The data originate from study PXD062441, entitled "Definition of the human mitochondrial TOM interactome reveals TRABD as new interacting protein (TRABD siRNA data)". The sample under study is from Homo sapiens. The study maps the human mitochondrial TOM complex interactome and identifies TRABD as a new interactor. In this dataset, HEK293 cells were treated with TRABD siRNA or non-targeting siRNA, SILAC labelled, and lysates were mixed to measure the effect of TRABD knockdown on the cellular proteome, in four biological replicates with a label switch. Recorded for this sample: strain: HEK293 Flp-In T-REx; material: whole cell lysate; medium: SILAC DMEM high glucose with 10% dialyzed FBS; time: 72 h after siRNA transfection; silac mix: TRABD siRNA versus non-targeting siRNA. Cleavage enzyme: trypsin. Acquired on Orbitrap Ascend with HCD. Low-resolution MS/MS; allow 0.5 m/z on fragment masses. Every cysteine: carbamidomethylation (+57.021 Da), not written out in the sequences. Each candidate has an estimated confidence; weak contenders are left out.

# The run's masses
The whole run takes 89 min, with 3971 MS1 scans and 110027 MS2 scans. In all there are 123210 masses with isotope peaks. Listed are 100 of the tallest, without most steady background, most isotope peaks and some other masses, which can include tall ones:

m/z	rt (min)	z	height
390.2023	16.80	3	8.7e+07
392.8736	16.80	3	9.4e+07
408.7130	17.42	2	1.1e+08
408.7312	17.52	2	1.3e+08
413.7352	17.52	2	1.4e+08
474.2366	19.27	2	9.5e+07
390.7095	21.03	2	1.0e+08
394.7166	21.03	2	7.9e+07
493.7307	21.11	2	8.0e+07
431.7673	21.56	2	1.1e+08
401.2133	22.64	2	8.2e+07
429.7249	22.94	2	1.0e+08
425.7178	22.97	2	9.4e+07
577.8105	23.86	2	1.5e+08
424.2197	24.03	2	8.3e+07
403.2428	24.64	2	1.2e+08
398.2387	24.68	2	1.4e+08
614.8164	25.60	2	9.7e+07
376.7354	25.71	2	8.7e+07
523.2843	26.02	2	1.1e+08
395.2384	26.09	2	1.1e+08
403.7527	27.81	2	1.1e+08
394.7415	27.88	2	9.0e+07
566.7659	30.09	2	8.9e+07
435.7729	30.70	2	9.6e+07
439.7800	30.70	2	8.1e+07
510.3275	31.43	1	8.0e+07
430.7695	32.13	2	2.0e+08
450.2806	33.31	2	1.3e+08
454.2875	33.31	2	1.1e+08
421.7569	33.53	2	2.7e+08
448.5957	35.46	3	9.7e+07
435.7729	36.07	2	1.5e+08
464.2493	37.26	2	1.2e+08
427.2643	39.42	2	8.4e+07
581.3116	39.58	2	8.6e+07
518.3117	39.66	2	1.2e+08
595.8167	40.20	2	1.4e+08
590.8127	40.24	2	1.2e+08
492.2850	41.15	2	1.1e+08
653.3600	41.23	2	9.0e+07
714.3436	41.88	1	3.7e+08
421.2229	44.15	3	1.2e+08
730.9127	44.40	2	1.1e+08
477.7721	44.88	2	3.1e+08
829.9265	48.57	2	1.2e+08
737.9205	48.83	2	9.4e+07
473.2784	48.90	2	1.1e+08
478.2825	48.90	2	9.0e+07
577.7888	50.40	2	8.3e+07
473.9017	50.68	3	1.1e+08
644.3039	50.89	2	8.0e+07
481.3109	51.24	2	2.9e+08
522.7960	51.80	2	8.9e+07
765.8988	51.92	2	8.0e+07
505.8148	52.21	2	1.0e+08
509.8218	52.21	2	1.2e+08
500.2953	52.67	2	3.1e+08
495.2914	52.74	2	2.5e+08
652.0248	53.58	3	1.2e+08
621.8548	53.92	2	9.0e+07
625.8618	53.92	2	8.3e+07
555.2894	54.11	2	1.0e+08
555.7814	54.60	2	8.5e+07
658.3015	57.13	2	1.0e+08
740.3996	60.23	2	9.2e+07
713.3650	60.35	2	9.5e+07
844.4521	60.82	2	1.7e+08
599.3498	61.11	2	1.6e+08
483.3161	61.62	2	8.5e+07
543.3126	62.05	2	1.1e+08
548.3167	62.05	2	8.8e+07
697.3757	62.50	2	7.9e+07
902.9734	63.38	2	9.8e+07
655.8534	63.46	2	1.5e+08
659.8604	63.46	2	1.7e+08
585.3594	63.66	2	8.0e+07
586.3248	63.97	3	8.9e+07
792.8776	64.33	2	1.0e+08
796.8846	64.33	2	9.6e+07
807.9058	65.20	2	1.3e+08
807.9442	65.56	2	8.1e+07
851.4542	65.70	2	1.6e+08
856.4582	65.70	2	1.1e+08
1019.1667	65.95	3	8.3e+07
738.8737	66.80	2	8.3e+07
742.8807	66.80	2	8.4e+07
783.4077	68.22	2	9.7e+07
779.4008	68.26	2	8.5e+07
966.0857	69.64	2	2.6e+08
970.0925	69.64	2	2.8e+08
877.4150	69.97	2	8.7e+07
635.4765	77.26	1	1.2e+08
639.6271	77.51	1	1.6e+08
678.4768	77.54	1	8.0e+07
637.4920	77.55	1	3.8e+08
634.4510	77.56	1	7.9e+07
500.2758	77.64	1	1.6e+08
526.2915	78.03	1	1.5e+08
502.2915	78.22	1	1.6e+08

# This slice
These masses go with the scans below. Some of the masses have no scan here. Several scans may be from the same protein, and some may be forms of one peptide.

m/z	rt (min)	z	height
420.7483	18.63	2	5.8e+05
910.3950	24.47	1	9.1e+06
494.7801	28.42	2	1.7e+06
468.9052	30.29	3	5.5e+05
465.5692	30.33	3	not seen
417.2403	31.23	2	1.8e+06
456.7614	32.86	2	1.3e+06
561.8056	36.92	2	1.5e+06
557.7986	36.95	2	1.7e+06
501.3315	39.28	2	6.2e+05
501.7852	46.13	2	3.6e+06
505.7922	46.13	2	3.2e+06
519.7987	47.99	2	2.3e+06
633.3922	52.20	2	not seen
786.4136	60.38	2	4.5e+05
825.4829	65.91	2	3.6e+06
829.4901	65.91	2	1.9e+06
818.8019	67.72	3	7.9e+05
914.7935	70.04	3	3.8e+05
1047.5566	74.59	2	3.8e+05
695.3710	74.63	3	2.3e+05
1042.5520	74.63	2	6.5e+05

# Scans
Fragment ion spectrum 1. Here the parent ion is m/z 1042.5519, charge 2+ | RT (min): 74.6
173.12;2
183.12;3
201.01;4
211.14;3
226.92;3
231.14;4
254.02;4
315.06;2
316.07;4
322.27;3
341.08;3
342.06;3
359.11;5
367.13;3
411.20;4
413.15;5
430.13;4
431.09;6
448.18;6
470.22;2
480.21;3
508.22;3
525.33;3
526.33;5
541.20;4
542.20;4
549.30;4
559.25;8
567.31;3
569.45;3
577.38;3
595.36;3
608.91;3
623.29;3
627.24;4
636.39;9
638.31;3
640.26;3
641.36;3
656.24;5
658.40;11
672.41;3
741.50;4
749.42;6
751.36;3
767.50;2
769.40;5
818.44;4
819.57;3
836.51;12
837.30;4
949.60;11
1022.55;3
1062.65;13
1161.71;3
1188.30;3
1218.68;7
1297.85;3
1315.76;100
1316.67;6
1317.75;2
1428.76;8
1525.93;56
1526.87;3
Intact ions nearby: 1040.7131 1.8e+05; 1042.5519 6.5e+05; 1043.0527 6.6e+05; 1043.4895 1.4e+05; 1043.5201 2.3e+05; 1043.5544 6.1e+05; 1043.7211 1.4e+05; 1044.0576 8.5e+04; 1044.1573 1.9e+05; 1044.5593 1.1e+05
Peak assignments: 322.27 is y(2) +FR | 549.30 is y(5) +GGL | 636.39 is y(6) +S | 749.42 is y(7) +L | 836.51 is y(8) +S | 949.60 is y(9) +L | 1062.65 is y(10) +L | 1161.71 is y(11) +V | 1218.68 is y(12) +G | 1315.76 is y(13) +P | 658.40 is y(13)²⁺ | 1428.76 is y(14) +L | 1525.93 is y(15) +P | 201.01 is b(2) +AE | 316.07 is b(3) +D | 431.09 is b(4) +D | 559.25 is b(5) +Q | 656.24 is b(6) +P | 769.40 is b(7) +L | 1022.55 is b(10) +PGV | 1297.85 is y(13)-H2O | 183.12 is b(2)-H2O | 413.15 is b(4)-H2O | 541.20 is b(5)-H2O | 638.31 is b(6)-H2O | 751.36 is b(7)-H2O | 173.12 is a(2) | 1316.67 is y(13)+i | 1526.87 is y(15)+i
Candidates, best first:
- AEDDQPLPGVLLSLSGGLFR [99%]

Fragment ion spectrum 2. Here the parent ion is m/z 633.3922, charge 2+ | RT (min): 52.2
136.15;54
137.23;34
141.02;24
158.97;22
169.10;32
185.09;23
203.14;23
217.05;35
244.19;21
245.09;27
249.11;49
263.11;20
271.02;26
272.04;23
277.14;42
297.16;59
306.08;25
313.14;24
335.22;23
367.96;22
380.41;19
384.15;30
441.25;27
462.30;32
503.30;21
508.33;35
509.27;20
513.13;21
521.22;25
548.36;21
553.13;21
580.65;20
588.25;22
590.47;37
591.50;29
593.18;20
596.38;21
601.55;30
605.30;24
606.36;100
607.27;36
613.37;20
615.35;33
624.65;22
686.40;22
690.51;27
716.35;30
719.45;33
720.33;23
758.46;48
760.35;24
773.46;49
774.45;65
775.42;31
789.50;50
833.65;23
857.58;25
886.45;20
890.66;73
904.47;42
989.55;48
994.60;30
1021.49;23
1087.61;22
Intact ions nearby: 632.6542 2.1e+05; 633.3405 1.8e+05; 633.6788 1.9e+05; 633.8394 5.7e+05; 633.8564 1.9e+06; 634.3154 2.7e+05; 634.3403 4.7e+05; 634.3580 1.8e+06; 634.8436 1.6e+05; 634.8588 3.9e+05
Peak assignments: -
Candidates, best first: none found

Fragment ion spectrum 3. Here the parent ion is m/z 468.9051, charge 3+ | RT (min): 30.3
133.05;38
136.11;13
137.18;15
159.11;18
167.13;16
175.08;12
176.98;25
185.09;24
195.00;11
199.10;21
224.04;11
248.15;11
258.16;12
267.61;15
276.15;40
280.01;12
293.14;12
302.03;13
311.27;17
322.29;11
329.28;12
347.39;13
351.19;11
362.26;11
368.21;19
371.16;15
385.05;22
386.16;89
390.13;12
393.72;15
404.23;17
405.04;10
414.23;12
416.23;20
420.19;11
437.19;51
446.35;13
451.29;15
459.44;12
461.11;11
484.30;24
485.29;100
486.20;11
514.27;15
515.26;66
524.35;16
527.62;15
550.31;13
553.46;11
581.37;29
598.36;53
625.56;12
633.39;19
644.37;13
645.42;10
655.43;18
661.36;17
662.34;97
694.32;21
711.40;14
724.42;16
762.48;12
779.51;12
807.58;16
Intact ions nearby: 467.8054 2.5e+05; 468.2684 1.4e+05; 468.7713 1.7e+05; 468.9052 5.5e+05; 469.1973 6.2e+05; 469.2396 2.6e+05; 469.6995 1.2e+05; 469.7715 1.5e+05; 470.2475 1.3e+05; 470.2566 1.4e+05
Peak assignments: 185.09 is y(1) +R[Label:13C(6)15N(4)] | 329.28 is y(3) +SG | 386.16 is y(4) +G | 485.29 is y(5) +V | 598.36 is y(6) +L | 711.40 is y(7) +L | 195.00 is b(2) +GH | 437.19 is b(4) +NQ | 267.61 is b(5)²⁺ +P | 694.32 is b(6) +C | 404.23 is b(7)²⁺ +L | 368.21 is y(4)-H2O | 420.19 is b(4)-NH3 | 167.13 is a(2) or y(1)-H2O | 486.20 is y(5)+i
Candidates, best first:
- GHNQPCLLVGSGR[Label:13C(6)15N(4)] [99%]

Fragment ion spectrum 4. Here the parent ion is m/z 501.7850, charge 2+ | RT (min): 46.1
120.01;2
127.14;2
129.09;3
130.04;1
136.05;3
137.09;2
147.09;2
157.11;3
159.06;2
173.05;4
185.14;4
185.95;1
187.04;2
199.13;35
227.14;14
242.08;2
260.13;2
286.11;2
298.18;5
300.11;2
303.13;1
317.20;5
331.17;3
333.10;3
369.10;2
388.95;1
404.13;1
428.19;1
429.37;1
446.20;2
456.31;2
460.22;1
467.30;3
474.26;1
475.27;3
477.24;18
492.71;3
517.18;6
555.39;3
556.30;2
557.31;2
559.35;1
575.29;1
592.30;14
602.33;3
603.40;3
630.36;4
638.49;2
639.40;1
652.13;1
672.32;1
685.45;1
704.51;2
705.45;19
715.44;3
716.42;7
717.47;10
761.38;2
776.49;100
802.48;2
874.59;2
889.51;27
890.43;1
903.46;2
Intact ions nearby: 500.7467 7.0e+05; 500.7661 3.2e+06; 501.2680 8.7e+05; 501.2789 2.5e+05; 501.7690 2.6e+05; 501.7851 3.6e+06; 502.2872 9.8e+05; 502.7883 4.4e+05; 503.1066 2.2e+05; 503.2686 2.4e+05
Peak assignments: 147.09 is y(1) +K | 317.20 is y(3) +GL | 477.24 is y(4) +C | 592.30 is y(5) +D | 705.45 is y(6) +L | 776.49 is y(7) +A | 889.51 is y(8) +L | 227.14 is b(2) +IL | 298.18 is b(3) +A | 129.09 is y(1)-H2O | 300.11 is y(3)-NH3 | 199.13 is a(2) | 715.44 is a(7) | 890.43 is y(8)+i
Candidates, best first:
- ILALDCGLK [99%]

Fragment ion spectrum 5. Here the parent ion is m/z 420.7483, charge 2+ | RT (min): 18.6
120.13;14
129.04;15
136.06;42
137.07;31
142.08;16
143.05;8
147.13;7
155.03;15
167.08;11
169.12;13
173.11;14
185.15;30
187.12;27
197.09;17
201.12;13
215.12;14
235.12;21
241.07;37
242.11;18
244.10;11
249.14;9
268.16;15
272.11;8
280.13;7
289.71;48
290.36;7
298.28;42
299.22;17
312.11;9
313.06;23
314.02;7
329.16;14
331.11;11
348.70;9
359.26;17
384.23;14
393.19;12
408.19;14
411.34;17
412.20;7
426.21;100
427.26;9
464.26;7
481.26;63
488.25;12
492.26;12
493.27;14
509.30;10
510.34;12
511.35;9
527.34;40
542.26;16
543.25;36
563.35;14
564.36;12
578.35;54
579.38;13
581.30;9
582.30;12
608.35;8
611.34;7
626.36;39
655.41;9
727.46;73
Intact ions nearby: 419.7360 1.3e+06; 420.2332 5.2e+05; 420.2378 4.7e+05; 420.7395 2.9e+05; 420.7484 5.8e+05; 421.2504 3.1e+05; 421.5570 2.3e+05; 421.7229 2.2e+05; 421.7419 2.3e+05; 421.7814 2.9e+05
Peak assignments: 155.03 is y(1) +K[Label:13C(6)15N(2)] | 242.11 is y(2) +S | 329.16 is y(3) +S | 426.21 is y(4) +P | 527.34 is y(5) +T | 626.36 is y(6) +V | 727.46 is y(7) +T | 215.12 is b(2) +IT | 312.11 is y(3)-NH3 | 408.19 is y(4)-H2O | 509.30 is y(5)-H2O | 608.35 is y(6)-H2O | 197.09 is b(2)-H2O | 581.30 is b(6)-H2O | 187.12 is a(2) | 427.26 is y(4)+i
Candidates, best first:
- ITVTPSSK[Label:13C(6)15N(2)] [99%]

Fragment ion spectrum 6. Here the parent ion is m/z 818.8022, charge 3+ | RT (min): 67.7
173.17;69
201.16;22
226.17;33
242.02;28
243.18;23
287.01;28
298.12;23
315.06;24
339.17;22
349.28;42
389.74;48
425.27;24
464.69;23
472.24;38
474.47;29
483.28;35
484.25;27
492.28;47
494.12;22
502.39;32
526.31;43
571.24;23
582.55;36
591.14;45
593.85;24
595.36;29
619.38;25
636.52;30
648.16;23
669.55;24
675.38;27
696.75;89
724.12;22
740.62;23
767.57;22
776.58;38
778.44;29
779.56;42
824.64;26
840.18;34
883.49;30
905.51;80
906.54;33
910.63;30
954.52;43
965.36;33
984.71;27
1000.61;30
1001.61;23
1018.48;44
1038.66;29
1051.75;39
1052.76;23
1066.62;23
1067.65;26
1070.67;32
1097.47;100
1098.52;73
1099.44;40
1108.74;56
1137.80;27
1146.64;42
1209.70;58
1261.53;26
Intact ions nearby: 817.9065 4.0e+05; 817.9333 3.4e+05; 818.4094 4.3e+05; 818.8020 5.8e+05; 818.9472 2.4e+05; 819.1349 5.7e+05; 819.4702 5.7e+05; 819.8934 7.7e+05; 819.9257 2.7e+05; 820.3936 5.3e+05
Peak assignments: 226.17 is y(2) +AK[Label:13C(6)15N(2)] | 339.17 is y(3) +I | 954.52 is y(8) | 1051.75 is y(9) +P | 526.31 is y(9)²⁺ | 1108.74 is y(10) +G | 1209.70 is y(11) +T | 840.18 is y(15)²⁺ | 492.28 is b(5) | 776.58 is b(8) +VGQ | 905.51 is b(9) +E | 1018.48 is b(10) +L | 1146.64 is b(11) +Q | 824.64 is b(16)²⁺ | 675.38 is y(6)-H2O | 1000.61 is b(10)-H2O | 906.54 is b(9)+i | 1001.61 is b(10)-H2O+i | 1052.76 is y(9)+i
Candidates, best first:
- AIVHAVGQELQVTGPFNLQLIAK[Label:13C(6)15N(2)] [99%]

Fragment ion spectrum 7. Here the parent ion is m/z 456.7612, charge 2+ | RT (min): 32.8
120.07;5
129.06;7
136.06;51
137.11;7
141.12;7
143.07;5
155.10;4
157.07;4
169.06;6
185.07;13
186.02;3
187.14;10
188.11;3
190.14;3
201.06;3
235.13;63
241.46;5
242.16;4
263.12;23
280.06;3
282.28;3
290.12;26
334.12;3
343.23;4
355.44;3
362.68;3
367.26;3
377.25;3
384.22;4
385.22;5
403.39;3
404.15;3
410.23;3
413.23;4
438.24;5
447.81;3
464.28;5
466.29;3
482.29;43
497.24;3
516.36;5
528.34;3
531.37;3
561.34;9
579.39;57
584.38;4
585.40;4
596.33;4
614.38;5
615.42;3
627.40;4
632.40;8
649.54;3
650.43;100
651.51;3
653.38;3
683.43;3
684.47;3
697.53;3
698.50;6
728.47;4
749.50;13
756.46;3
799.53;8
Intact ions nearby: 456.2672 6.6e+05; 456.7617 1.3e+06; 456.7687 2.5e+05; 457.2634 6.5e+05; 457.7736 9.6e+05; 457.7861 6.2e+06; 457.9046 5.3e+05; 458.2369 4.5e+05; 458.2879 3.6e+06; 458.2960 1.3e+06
Peak assignments: 185.07 is y(1) +R[Label:13C(6)15N(4)] | 385.22 is y(3) +SL | 482.29 is y(4) +P | 579.39 is y(5) +P | 290.12 is y(5)²⁺ | 650.43 is y(6) +A | 749.50 is y(7) +V | 263.12 is b(2) +YV | 334.12 is b(3) +A | 528.34 is b(5) +PP | 728.47 is b(7) +SL | 367.26 is y(3)-H2O | 464.28 is y(4)-H2O | 561.34 is y(5)-H2O | 632.40 is y(6)-H2O | 413.23 is b(4)-H2O | 235.13 is a(2) | 651.51 is y(6)+i
Candidates, best first:
- YVAPPSLR[Label:13C(6)15N(4)] [99%]

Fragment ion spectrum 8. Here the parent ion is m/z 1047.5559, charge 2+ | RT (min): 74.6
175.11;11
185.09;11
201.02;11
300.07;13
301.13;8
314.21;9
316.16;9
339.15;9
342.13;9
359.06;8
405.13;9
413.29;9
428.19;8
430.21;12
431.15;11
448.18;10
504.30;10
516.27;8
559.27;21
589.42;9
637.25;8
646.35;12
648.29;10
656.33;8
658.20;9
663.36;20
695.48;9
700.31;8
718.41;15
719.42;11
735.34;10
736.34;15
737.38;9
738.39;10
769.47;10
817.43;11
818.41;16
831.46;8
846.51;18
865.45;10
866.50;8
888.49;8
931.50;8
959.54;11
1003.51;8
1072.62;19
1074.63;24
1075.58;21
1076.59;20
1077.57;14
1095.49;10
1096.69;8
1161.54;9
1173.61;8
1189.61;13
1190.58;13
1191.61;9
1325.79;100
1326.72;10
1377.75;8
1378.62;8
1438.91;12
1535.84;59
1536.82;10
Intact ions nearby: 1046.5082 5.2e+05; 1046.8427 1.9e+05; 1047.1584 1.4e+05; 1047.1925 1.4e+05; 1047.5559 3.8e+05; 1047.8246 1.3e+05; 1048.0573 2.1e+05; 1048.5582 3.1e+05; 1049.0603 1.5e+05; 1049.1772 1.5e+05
Relative to scan 1, this peptide measures about 10.01 Da heavier. The peaks in common include scan 1's b(2), b(3), b(4), b(6) and b(7). Shifted by that mass: scan 1's y(6) to 646.35, y(8) to 846.51, y(9) to 959.54, y(10) to 1072.62, y(13) to 1325.79.
Peak assignments: 185.09 is y(1) +R[Label:13C(6)15N(4)] | 646.35 is y(6) | 846.51 is y(8) +SL | 959.54 is y(9) +L | 1072.62 is y(10) +L | 1325.79 is y(13) +PGV | 663.36 is y(13)²⁺ | 1438.91 is y(14) +L | 201.02 is b(2) +AE | 316.16 is b(3) +D | 431.15 is b(4) +D | 656.33 is b(6) +QP | 769.47 is b(7) +L | 314.21 is y(2)-H2O | 428.19 is y(3)-NH3 | 559.27 is b(5) or y(5) | 1535.84 is y(15) or b(15) | 1326.72 is y(13)+i
Candidates, best first:
- AEDDQPLPGVLLSLSGGLFR[Label:13C(6)15N(4)] [99%]

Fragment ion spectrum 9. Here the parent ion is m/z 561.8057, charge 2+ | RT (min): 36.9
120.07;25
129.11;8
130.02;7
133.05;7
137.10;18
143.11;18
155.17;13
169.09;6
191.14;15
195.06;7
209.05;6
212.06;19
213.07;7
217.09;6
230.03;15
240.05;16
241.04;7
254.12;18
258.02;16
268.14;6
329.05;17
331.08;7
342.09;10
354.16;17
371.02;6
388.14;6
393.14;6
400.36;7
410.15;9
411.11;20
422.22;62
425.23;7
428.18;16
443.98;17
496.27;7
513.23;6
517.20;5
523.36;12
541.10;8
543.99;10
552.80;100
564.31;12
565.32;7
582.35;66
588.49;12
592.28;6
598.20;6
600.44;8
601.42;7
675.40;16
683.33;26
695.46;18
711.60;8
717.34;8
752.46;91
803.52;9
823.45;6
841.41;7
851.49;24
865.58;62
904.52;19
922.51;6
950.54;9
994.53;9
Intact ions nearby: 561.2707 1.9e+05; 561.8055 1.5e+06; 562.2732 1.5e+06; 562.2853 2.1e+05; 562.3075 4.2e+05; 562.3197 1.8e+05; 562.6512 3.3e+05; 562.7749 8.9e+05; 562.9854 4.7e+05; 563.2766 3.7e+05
Peak assignments: 155.17 is y(1) +K[Label:13C(6)15N(2)] | 254.12 is y(2) +V | 422.22 is y(4) +PA | 582.35 is y(5) +C | 695.46 is y(6) +I | 752.46 is y(7) +G | 865.58 is y(8) +L | 994.53 is y(9) +E | 258.02 is b(2) +QE | 428.18 is b(4) +LG | 137.10 is y(1)-H2O | 564.31 is y(5)-H2O | 240.05 is b(2)-H2O | 354.16 is b(3)-NH3 | 410.15 is b(4)-H2O | 523.36 is b(5)-H2O | 683.33 is b(6)-H2O | 851.49 is b(8)-H2O | 950.54 is b(9)-H2O | 230.03 is a(2) | 400.36 is a(4) | 841.41 is a(8) | 552.80 is prec-H2O²⁺
Candidates, best first:
- QELGICPAVK[Label:13C(6)15N(2)] [99%]

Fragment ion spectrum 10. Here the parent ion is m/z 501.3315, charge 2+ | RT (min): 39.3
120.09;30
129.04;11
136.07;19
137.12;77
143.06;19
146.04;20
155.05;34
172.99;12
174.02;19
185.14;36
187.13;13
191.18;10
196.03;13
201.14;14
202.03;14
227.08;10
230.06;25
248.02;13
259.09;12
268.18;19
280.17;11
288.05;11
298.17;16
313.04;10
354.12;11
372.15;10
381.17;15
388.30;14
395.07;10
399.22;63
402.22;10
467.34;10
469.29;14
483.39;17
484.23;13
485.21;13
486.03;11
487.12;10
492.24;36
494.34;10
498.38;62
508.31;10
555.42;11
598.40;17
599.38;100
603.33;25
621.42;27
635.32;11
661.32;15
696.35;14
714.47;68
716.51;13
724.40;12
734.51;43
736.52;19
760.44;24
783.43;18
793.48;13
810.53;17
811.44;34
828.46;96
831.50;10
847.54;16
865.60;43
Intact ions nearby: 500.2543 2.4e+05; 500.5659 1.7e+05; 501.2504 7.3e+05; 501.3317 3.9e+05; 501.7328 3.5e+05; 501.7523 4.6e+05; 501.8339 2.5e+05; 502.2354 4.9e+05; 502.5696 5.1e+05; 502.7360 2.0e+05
Peak assignments: 155.05 is y(1) +K[Label:13C(6)15N(2)] | 268.18 is y(2) +I | 494.34 is y(4) +LL | 736.52 is y(6) +EI | 865.60 is y(7) +E | 508.31 is b(4) | 621.42 is b(5) +L | 734.51 is b(6) +L | 847.54 is b(7) +I | 137.12 is y(1)-H2O | 603.33 is b(5)-H2O | 716.51 is b(6)-H2O | 492.24 is prec-H2O²⁺
Candidates, best first:
- K[Label:13C(6)15N(2)]EEILLIK[Label:13C(6)15N(2)] [99%]

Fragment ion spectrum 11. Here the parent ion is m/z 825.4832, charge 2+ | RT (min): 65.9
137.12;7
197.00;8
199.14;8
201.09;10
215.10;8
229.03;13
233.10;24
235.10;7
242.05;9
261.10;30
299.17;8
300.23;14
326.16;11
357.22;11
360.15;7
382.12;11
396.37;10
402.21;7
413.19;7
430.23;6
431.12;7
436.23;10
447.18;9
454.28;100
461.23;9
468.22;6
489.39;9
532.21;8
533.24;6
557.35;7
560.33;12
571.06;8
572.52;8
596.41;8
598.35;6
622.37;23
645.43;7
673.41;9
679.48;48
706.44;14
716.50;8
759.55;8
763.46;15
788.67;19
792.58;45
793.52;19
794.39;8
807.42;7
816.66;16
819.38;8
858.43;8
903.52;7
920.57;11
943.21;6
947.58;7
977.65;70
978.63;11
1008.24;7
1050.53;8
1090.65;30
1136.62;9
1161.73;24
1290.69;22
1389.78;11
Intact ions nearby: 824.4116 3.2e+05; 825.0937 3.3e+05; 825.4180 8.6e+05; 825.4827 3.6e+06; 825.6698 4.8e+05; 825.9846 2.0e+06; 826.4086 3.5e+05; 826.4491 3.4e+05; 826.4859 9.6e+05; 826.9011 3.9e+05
Peak assignments: 357.22 is y(3) +PLK | 454.28 is y(4) +P | 622.37 is y(6) +PA | 679.48 is y(7) +G | 792.58 is y(8) +I | 920.57 is y(9) +Q | 977.65 is y(10) +G | 1090.65 is y(11) +L | 1161.73 is y(12) +A | 1290.69 is y(13) +E | 1389.78 is y(14) +V | 261.10 is b(2) +LF | 360.15 is b(3) +V | 560.33 is b(5) +EA | 673.41 is b(6) +L | 858.43 is b(8) +GQ | 436.23 is y(4)-H2O | 903.52 is y(9)-NH3 | 233.10 is a(2) | 461.23 is a(4) | 532.21 is a(5) | 645.43 is a(6) | 489.39 is b(4) or y(10)²⁺ | 816.66 is prec-H2O²⁺ | 793.52 is y(8)+i | 978.63 is y(10)+i
Candidates, best first:
- LFVEALGQIGPAPPLK [99%]

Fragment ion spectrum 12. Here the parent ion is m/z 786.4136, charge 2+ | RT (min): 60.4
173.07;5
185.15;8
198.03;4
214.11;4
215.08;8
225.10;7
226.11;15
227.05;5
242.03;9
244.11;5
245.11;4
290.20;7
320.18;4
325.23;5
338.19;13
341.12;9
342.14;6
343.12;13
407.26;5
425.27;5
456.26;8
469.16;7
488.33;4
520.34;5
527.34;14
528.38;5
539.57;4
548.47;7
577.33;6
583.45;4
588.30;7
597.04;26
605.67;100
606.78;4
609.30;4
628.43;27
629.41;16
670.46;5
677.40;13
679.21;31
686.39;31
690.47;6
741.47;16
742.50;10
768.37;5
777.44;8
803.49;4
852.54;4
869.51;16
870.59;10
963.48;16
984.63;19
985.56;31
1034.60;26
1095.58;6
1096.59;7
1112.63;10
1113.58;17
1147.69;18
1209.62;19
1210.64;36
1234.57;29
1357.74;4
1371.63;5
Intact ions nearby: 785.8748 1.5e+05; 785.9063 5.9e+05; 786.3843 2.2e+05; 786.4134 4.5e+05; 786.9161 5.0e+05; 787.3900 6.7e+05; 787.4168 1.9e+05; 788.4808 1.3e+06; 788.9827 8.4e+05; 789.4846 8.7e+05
Peak assignments: 185.15 is y(1) +R[Label:13C(6)15N(4)] | 577.33 is y(4) +TQY | 690.47 is y(5) +L | 803.49 is y(6) +L | 963.48 is y(7) +C | 1034.60 is y(8) +A | 1147.69 is y(9) +L | 1234.57 is y(10) +S | 1371.63 is y(11) +H | 686.39 is y(11)²⁺ | 338.19 is b(3) +TVH | 425.27 is b(4) +S | 609.30 is b(6) +LA | 1096.59 is b(10) | 677.40 is y(11)-H2O²⁺ | 320.18 is b(3)-H2O | 407.26 is b(4)-H2O | 520.34 is b(5)-H2O | 173.07 is a(2) | 741.47 is a(7) | 777.44 is prec-H2O²⁺
Candidates, best first:
- TVHSLACLLTQYR[Label:13C(6)15N(4)] [99%]

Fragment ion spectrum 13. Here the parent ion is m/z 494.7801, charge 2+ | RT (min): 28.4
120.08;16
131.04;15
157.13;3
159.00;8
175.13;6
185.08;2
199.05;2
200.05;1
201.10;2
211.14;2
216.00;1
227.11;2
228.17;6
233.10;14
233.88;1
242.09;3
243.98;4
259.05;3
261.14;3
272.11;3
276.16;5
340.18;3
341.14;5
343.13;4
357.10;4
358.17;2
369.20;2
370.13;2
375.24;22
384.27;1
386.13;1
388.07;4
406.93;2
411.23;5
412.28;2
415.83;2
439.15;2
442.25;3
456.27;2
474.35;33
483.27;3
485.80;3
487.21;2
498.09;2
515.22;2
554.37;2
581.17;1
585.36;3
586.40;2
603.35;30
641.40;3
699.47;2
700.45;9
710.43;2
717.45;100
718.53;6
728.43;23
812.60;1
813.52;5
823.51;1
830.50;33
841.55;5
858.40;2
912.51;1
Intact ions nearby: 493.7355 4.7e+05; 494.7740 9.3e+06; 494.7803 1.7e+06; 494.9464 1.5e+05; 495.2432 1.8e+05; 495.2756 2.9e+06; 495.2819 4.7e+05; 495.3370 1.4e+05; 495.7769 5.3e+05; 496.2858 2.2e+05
Peak assignments: 242.09 is y(2) +SK[Label:13C(6)15N(2)] | 341.14 is y(3) +V | 483.27 is y(5) +AA | 554.37 is y(6) +A | 641.40 is y(7) +S | 728.43 is y(8) +S | 841.55 is y(9) +L | 261.14 is b(2) +FL | 233.10 is a(2) | 485.80 is prec-H2O²⁺
Candidates, best first:
- FLSSAAAVSK[Label:13C(6)15N(2)] [90%]

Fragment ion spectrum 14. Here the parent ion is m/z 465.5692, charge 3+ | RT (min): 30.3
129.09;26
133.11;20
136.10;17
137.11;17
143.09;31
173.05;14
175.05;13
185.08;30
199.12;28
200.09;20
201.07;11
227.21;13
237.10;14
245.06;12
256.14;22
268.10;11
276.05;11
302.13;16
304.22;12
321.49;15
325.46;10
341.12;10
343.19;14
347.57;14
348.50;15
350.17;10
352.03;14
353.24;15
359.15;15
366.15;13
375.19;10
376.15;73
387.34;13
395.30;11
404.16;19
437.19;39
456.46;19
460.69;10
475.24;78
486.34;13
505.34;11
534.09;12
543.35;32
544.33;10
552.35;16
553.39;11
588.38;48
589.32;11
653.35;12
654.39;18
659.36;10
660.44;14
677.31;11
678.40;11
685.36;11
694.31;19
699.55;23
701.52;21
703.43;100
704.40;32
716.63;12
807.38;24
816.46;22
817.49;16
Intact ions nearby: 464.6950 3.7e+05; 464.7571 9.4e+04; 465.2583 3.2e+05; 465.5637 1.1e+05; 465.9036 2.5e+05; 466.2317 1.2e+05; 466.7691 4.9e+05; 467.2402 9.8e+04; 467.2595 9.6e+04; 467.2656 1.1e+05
Relative to scan 3, the neutral mass is about 10.01 Da lighter. The peaks in common include that scan's b(4), b(6) and b(7)²⁺. Shifted by that mass: scan 3's y(1) to 175.05, y(4) to 376.15, y(5) to 475.24, y(6) to 588.38, y(7) to 701.52.
Peak assignments: 175.05 is y(1) +R | 376.15 is y(4) +GSG | 475.24 is y(5) +V | 588.38 is y(6) +L | 701.52 is y(7) +L | 437.19 is b(4) | 694.31 is b(6) +PC | 347.57 is b(6)²⁺ | 807.38 is b(7) +L | 404.16 is b(7)²⁺ | 460.69 is b(8)²⁺ +L | 302.13 is y(3)-NH3 | 359.15 is y(4)-NH3 | 589.32 is y(6)+i
Candidates, best first:
- GHNQPCLLVGSGR [99%]

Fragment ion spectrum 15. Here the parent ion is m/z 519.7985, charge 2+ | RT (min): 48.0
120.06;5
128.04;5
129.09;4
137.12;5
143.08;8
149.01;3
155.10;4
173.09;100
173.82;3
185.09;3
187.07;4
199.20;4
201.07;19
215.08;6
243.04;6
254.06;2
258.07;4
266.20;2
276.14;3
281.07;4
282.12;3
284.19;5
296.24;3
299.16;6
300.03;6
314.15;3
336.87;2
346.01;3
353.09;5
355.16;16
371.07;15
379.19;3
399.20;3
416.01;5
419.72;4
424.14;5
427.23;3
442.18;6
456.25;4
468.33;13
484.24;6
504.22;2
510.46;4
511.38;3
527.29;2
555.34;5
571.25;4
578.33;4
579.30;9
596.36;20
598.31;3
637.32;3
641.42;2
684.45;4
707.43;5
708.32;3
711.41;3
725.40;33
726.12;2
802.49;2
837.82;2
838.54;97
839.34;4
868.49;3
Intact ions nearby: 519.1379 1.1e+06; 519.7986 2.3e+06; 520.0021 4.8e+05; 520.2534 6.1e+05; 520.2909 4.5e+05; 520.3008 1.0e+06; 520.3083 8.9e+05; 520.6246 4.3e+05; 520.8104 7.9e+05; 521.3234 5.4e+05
Peak assignments: 155.10 is y(1) +K[Label:13C(6)15N(2)] | 284.19 is y(2) +E | 355.16 is y(3) +A | 468.33 is y(4) +L | 596.36 is y(5) +Q | 725.40 is y(6) +E | 838.54 is y(7) +L | 201.07 is b(2) +SI | 314.15 is b(3) +L | 571.25 is b(5) +EQ | 684.45 is b(6) +L | 137.12 is y(1)-H2O | 266.20 is y(2)-H2O | 578.33 is y(5)-H2O | 579.30 is y(5)-NH3 | 707.43 is y(6)-H2O | 296.24 is b(3)-H2O | 173.09 is a(2) | 839.34 is y(7)+i
Candidates, best first:
- SILEQLAEK[Label:13C(6)15N(2)] [99%]

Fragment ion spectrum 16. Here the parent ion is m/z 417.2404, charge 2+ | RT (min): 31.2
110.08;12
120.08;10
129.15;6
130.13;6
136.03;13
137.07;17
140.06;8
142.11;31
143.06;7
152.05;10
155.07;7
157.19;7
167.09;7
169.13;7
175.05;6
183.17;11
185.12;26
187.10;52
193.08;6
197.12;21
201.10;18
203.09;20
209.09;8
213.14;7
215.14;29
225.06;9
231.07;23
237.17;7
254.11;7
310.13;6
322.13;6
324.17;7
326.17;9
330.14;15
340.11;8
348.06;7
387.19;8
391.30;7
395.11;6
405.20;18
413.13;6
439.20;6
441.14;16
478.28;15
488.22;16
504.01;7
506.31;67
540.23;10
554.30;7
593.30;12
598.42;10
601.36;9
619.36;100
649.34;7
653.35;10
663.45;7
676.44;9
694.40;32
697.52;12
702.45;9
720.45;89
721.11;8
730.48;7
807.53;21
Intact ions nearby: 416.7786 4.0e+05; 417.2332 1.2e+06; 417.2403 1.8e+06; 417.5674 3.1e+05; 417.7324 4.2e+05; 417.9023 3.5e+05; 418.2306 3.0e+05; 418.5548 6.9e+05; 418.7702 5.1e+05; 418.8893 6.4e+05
Peak assignments: 185.12 is y(1) +R[Label:13C(6)15N(4)] | 348.06 is y(2) +Y | 405.20 is y(3) +G | 506.31 is y(4) +T | 619.36 is y(5) +I | 720.45 is y(6) +T | 215.14 is b(2) +IT | 649.34 is b(6) | 167.09 is y(1)-H2O | 330.14 is y(2)-H2O | 387.19 is y(3)-H2O | 488.22 is y(4)-H2O | 601.36 is y(5)-H2O | 197.12 is b(2)-H2O | 187.10 is a(2) | 136.03 is immonium Y
Candidates, best first:
- ITITGYR[Label:13C(6)15N(4)] [99%]

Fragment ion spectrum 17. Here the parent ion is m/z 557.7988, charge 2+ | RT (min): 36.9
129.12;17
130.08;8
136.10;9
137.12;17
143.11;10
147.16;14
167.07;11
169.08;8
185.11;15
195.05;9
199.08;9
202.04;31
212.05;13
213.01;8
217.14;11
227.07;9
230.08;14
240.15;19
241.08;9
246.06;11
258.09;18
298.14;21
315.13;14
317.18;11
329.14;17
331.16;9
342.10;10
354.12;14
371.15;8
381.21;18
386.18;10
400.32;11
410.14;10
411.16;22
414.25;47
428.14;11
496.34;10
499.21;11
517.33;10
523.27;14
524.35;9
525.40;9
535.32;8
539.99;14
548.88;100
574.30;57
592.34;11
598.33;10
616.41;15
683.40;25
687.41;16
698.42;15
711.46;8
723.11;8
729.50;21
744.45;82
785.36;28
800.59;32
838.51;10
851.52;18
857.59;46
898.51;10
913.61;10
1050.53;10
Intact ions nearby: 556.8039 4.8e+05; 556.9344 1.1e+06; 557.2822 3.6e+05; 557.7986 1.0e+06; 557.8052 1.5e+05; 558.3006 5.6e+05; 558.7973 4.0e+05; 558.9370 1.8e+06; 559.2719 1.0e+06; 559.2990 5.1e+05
Relative to scan 9, the neutral mass is about 8.01 Da lighter. The peaks in common include scan 9's b(2) and b(4). Moved by the same mass: scan 9's y(1) to 147.16, y(2) to 246.06, y(4) to 414.25, y(5) to 574.30, y(6) to 687.41.
Peak assignments: 147.16 is y(1) +K | 246.06 is y(2) +V | 317.18 is y(3) +A | 414.25 is y(4) +P | 574.30 is y(5) +C | 687.41 is y(6) +I | 744.45 is y(7) +G | 857.59 is y(8) +L | 258.09 is b(2) +QE | 371.15 is b(3) +L | 428.14 is b(4) +G | 129.12 is y(1)-H2O | 240.15 is b(2)-H2O | 354.12 is b(3)-NH3 | 410.14 is b(4)-H2O | 411.16 is b(4)-NH3 | 523.27 is b(5)-H2O | 683.40 is b(6)-H2O | 851.52 is b(8)-H2O | 230.08 is a(2) | 400.32 is a(4) | 548.88 is prec-H2O²⁺
Candidates, best first:
- QELGICPAVK [99%]

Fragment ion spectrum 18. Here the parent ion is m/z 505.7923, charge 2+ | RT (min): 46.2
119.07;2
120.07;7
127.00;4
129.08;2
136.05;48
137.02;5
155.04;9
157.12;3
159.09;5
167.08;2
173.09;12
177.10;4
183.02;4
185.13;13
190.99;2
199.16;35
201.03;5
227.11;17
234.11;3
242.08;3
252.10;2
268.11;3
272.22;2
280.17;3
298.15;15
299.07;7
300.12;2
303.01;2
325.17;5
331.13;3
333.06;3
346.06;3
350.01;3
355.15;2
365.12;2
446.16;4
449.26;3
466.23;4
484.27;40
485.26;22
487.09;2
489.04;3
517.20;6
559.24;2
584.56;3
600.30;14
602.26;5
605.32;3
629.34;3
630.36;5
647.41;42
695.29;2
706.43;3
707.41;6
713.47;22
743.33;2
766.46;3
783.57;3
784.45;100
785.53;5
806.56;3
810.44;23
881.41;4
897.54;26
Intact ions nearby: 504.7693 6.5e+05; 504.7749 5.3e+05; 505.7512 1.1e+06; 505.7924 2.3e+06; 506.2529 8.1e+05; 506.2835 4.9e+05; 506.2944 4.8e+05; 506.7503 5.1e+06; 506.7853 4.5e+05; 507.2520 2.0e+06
Against scan 4, this peptide measures about 8.01 Da heavier. Recurring here: scan 4's b(2) and b(3). Shifted by that mass: scan 4's y(1) to 155.04, y(3) to 325.17, y(5) to 600.30, y(6) to 713.47, y(7) to 784.45.
Peak assignments: 155.04 is y(1) +K[Label:13C(6)15N(2)] | 268.11 is y(2) +L | 325.17 is y(3) +G | 600.30 is y(5) +DC | 713.47 is y(6) +L | 784.45 is y(7) +A | 897.54 is y(8) +L | 227.11 is b(2) +IL | 298.15 is b(3) +A | 743.33 is b(7) | 695.29 is y(6)-H2O | 766.46 is y(7)-H2O | 280.17 is b(3)-H2O | 199.16 is a(2) | 785.53 is y(7)+i
Candidates, best first:
- ILALDCGLK[Label:13C(6)15N(2)] [99%]

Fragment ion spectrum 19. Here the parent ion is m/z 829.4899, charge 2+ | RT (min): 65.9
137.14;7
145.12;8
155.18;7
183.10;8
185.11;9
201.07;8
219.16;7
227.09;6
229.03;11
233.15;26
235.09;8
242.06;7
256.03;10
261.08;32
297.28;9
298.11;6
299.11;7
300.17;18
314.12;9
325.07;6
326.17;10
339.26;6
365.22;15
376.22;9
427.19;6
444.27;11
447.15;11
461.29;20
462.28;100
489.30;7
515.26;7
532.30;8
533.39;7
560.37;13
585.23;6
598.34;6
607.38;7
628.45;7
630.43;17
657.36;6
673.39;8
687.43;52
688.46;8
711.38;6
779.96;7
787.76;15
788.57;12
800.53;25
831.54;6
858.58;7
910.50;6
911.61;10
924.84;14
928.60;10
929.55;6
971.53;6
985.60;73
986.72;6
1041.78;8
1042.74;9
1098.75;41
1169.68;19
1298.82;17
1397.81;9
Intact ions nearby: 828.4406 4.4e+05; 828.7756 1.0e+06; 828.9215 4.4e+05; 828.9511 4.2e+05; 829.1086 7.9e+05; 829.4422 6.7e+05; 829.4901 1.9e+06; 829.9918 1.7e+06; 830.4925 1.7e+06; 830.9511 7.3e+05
Relative to scan 11, the neutral mass is about 8.01 Da heavier. Shared peaks include scan 11's b(2), b(5), b(6) and b(8). Moved by the same mass: scan 11's y(3) to 365.22, y(4) to 462.28, y(6) to 630.43, y(7) to 687.43, y(8) to 800.53.
Peak assignments: 155.18 is y(1) +K[Label:13C(6)15N(2)] | 365.22 is y(3) +PL | 462.28 is y(4) +P | 533.39 is y(5) +A | 630.43 is y(6) +P | 687.43 is y(7) +G | 800.53 is y(8) +I | 928.60 is y(9) +Q | 985.60 is y(10) +G | 1098.75 is y(11) +L | 1169.68 is y(12) +A | 1298.82 is y(13) +E | 1397.81 is y(14) +V | 261.08 is b(2) +LF | 489.30 is b(4) +VE | 560.37 is b(5) +A | 673.39 is b(6) +L | 858.58 is b(8) +GQ | 971.53 is b(9) +I | 137.14 is y(1)-H2O | 444.27 is y(4)-H2O | 515.26 is y(5)-H2O | 910.50 is y(9)-H2O | 911.61 is y(9)-NH3 | 233.15 is a(2) | 461.29 is a(4) | 532.30 is a(5) | 688.46 is y(7)+i | 929.55 is y(9)+i | 986.72 is y(10)+i
Candidates, best first:
- LFVEALGQIGPAPPLK[Label:13C(6)15N(2)] [99%]

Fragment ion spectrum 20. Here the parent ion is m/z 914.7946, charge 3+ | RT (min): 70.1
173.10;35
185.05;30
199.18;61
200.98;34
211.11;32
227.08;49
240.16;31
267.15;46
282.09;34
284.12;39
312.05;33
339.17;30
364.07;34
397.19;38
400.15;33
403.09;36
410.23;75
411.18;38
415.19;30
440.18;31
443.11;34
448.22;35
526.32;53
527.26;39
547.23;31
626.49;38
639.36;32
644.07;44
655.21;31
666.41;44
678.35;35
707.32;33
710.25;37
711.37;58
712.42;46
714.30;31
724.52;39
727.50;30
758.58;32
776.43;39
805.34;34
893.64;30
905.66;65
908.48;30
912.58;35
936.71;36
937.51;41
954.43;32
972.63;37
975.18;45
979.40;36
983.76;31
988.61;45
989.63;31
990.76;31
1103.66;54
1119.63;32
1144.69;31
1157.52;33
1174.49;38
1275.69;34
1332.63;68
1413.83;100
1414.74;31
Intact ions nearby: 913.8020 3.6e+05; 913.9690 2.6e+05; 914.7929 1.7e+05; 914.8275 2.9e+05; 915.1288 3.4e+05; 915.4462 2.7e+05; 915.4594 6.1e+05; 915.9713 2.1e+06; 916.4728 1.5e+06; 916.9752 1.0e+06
Peak assignments: 448.22 is y(4) | 678.35 is y(6) +TE | 988.61 is y(8) +FY | 1103.66 is y(9) +D | 1174.49 is y(10) +A | 1275.69 is y(11) +T | 1332.63 is y(12) +G | 227.08 is b(2) +LL | 443.11 is b(4) +ES | 776.43 is b(7) +LGY | 199.18 is a(2) | 415.19 is a(4) | 989.63 is y(8)+i
Candidates, best first:
- LLESLGYSLYASLGTADFYTEHGVK[Label:13C(6)15N(2)] [90%]

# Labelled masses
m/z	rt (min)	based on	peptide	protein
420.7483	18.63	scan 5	ITVTPSSK[Label:13C(6)15N(2)]	NOMO1 (or a close relative)
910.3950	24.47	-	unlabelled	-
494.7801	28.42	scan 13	FLSSAAAVSK[Label:13C(6)15N(2)]	CAD
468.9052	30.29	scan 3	GHNQPCLLVGSGR[Label:13C(6)15N(4)]	CAD
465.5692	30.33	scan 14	GHNQPCLLVGSGR	CAD
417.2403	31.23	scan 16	ITITGYR[Label:13C(6)15N(4)]	NOMO1 (or a close relative)
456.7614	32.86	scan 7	YVAPPSLR[Label:13C(6)15N(4)]	CAD
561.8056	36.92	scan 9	QELGICPAVK[Label:13C(6)15N(2)]	CAD
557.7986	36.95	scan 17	QELGICPAVK	CAD
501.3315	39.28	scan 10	K[Label:13C(6)15N(2)]EEILLIK[Label:13C(6)15N(2)]	CAD
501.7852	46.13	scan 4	ILALDCGLK	CAD
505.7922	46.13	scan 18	ILALDCGLK[Label:13C(6)15N(2)]	CAD
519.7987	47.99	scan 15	SILEQLAEK[Label:13C(6)15N(2)]	CAD
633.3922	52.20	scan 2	unlabelled	-
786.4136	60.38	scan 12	TVHSLACLLTQYR[Label:13C(6)15N(4)]	CAD
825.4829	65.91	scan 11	LFVEALGQIGPAPPLK	CAD
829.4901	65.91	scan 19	LFVEALGQIGPAPPLK[Label:13C(6)15N(2)]	CAD
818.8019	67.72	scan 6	AIVHAVGQELQVTGPFNLQLIAK[Label:13C(6)15N(2)]	CAD
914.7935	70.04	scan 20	LLESLGYSLYASLGTADFYTEHGVK[Label:13C(6)15N(2)]	CAD
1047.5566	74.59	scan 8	AEDDQPLPGVLLSLSGGLFR[Label:13C(6)15N(4)]	NOMO1 (or a close relative)
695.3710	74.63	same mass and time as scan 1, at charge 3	AEDDQPLPGVLLSLSGGLFR	NOMO1 (or a close relative)
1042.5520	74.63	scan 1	AEDDQPLPGVLLSLSGGLFR	NOMO1 (or a close relative)

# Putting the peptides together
- Scans 1, 5, 8 and 16: 3 peptides of BOS complex subunit NOMO1 (NOMO1, Q15155). These scans cover residues 763-770, 884-903 and 952-958 of its 1222 residues. Each could also come from a close relative.
- Scans 3, 4, 6, 7, 9, 10, 11, 12, 13, 14, 15, 17, 18, 19 and 20: 11 peptides of Multifunctional protein CAD (CAD, P27708). These scans cover residues 178-186, 275-287, 892-901, 1110-1119, 1184-1206, 1334-1358, 1379-1387, 1435-1450, 1618-1625, 2086-2098 and 2103-2110 of its 2225 residues.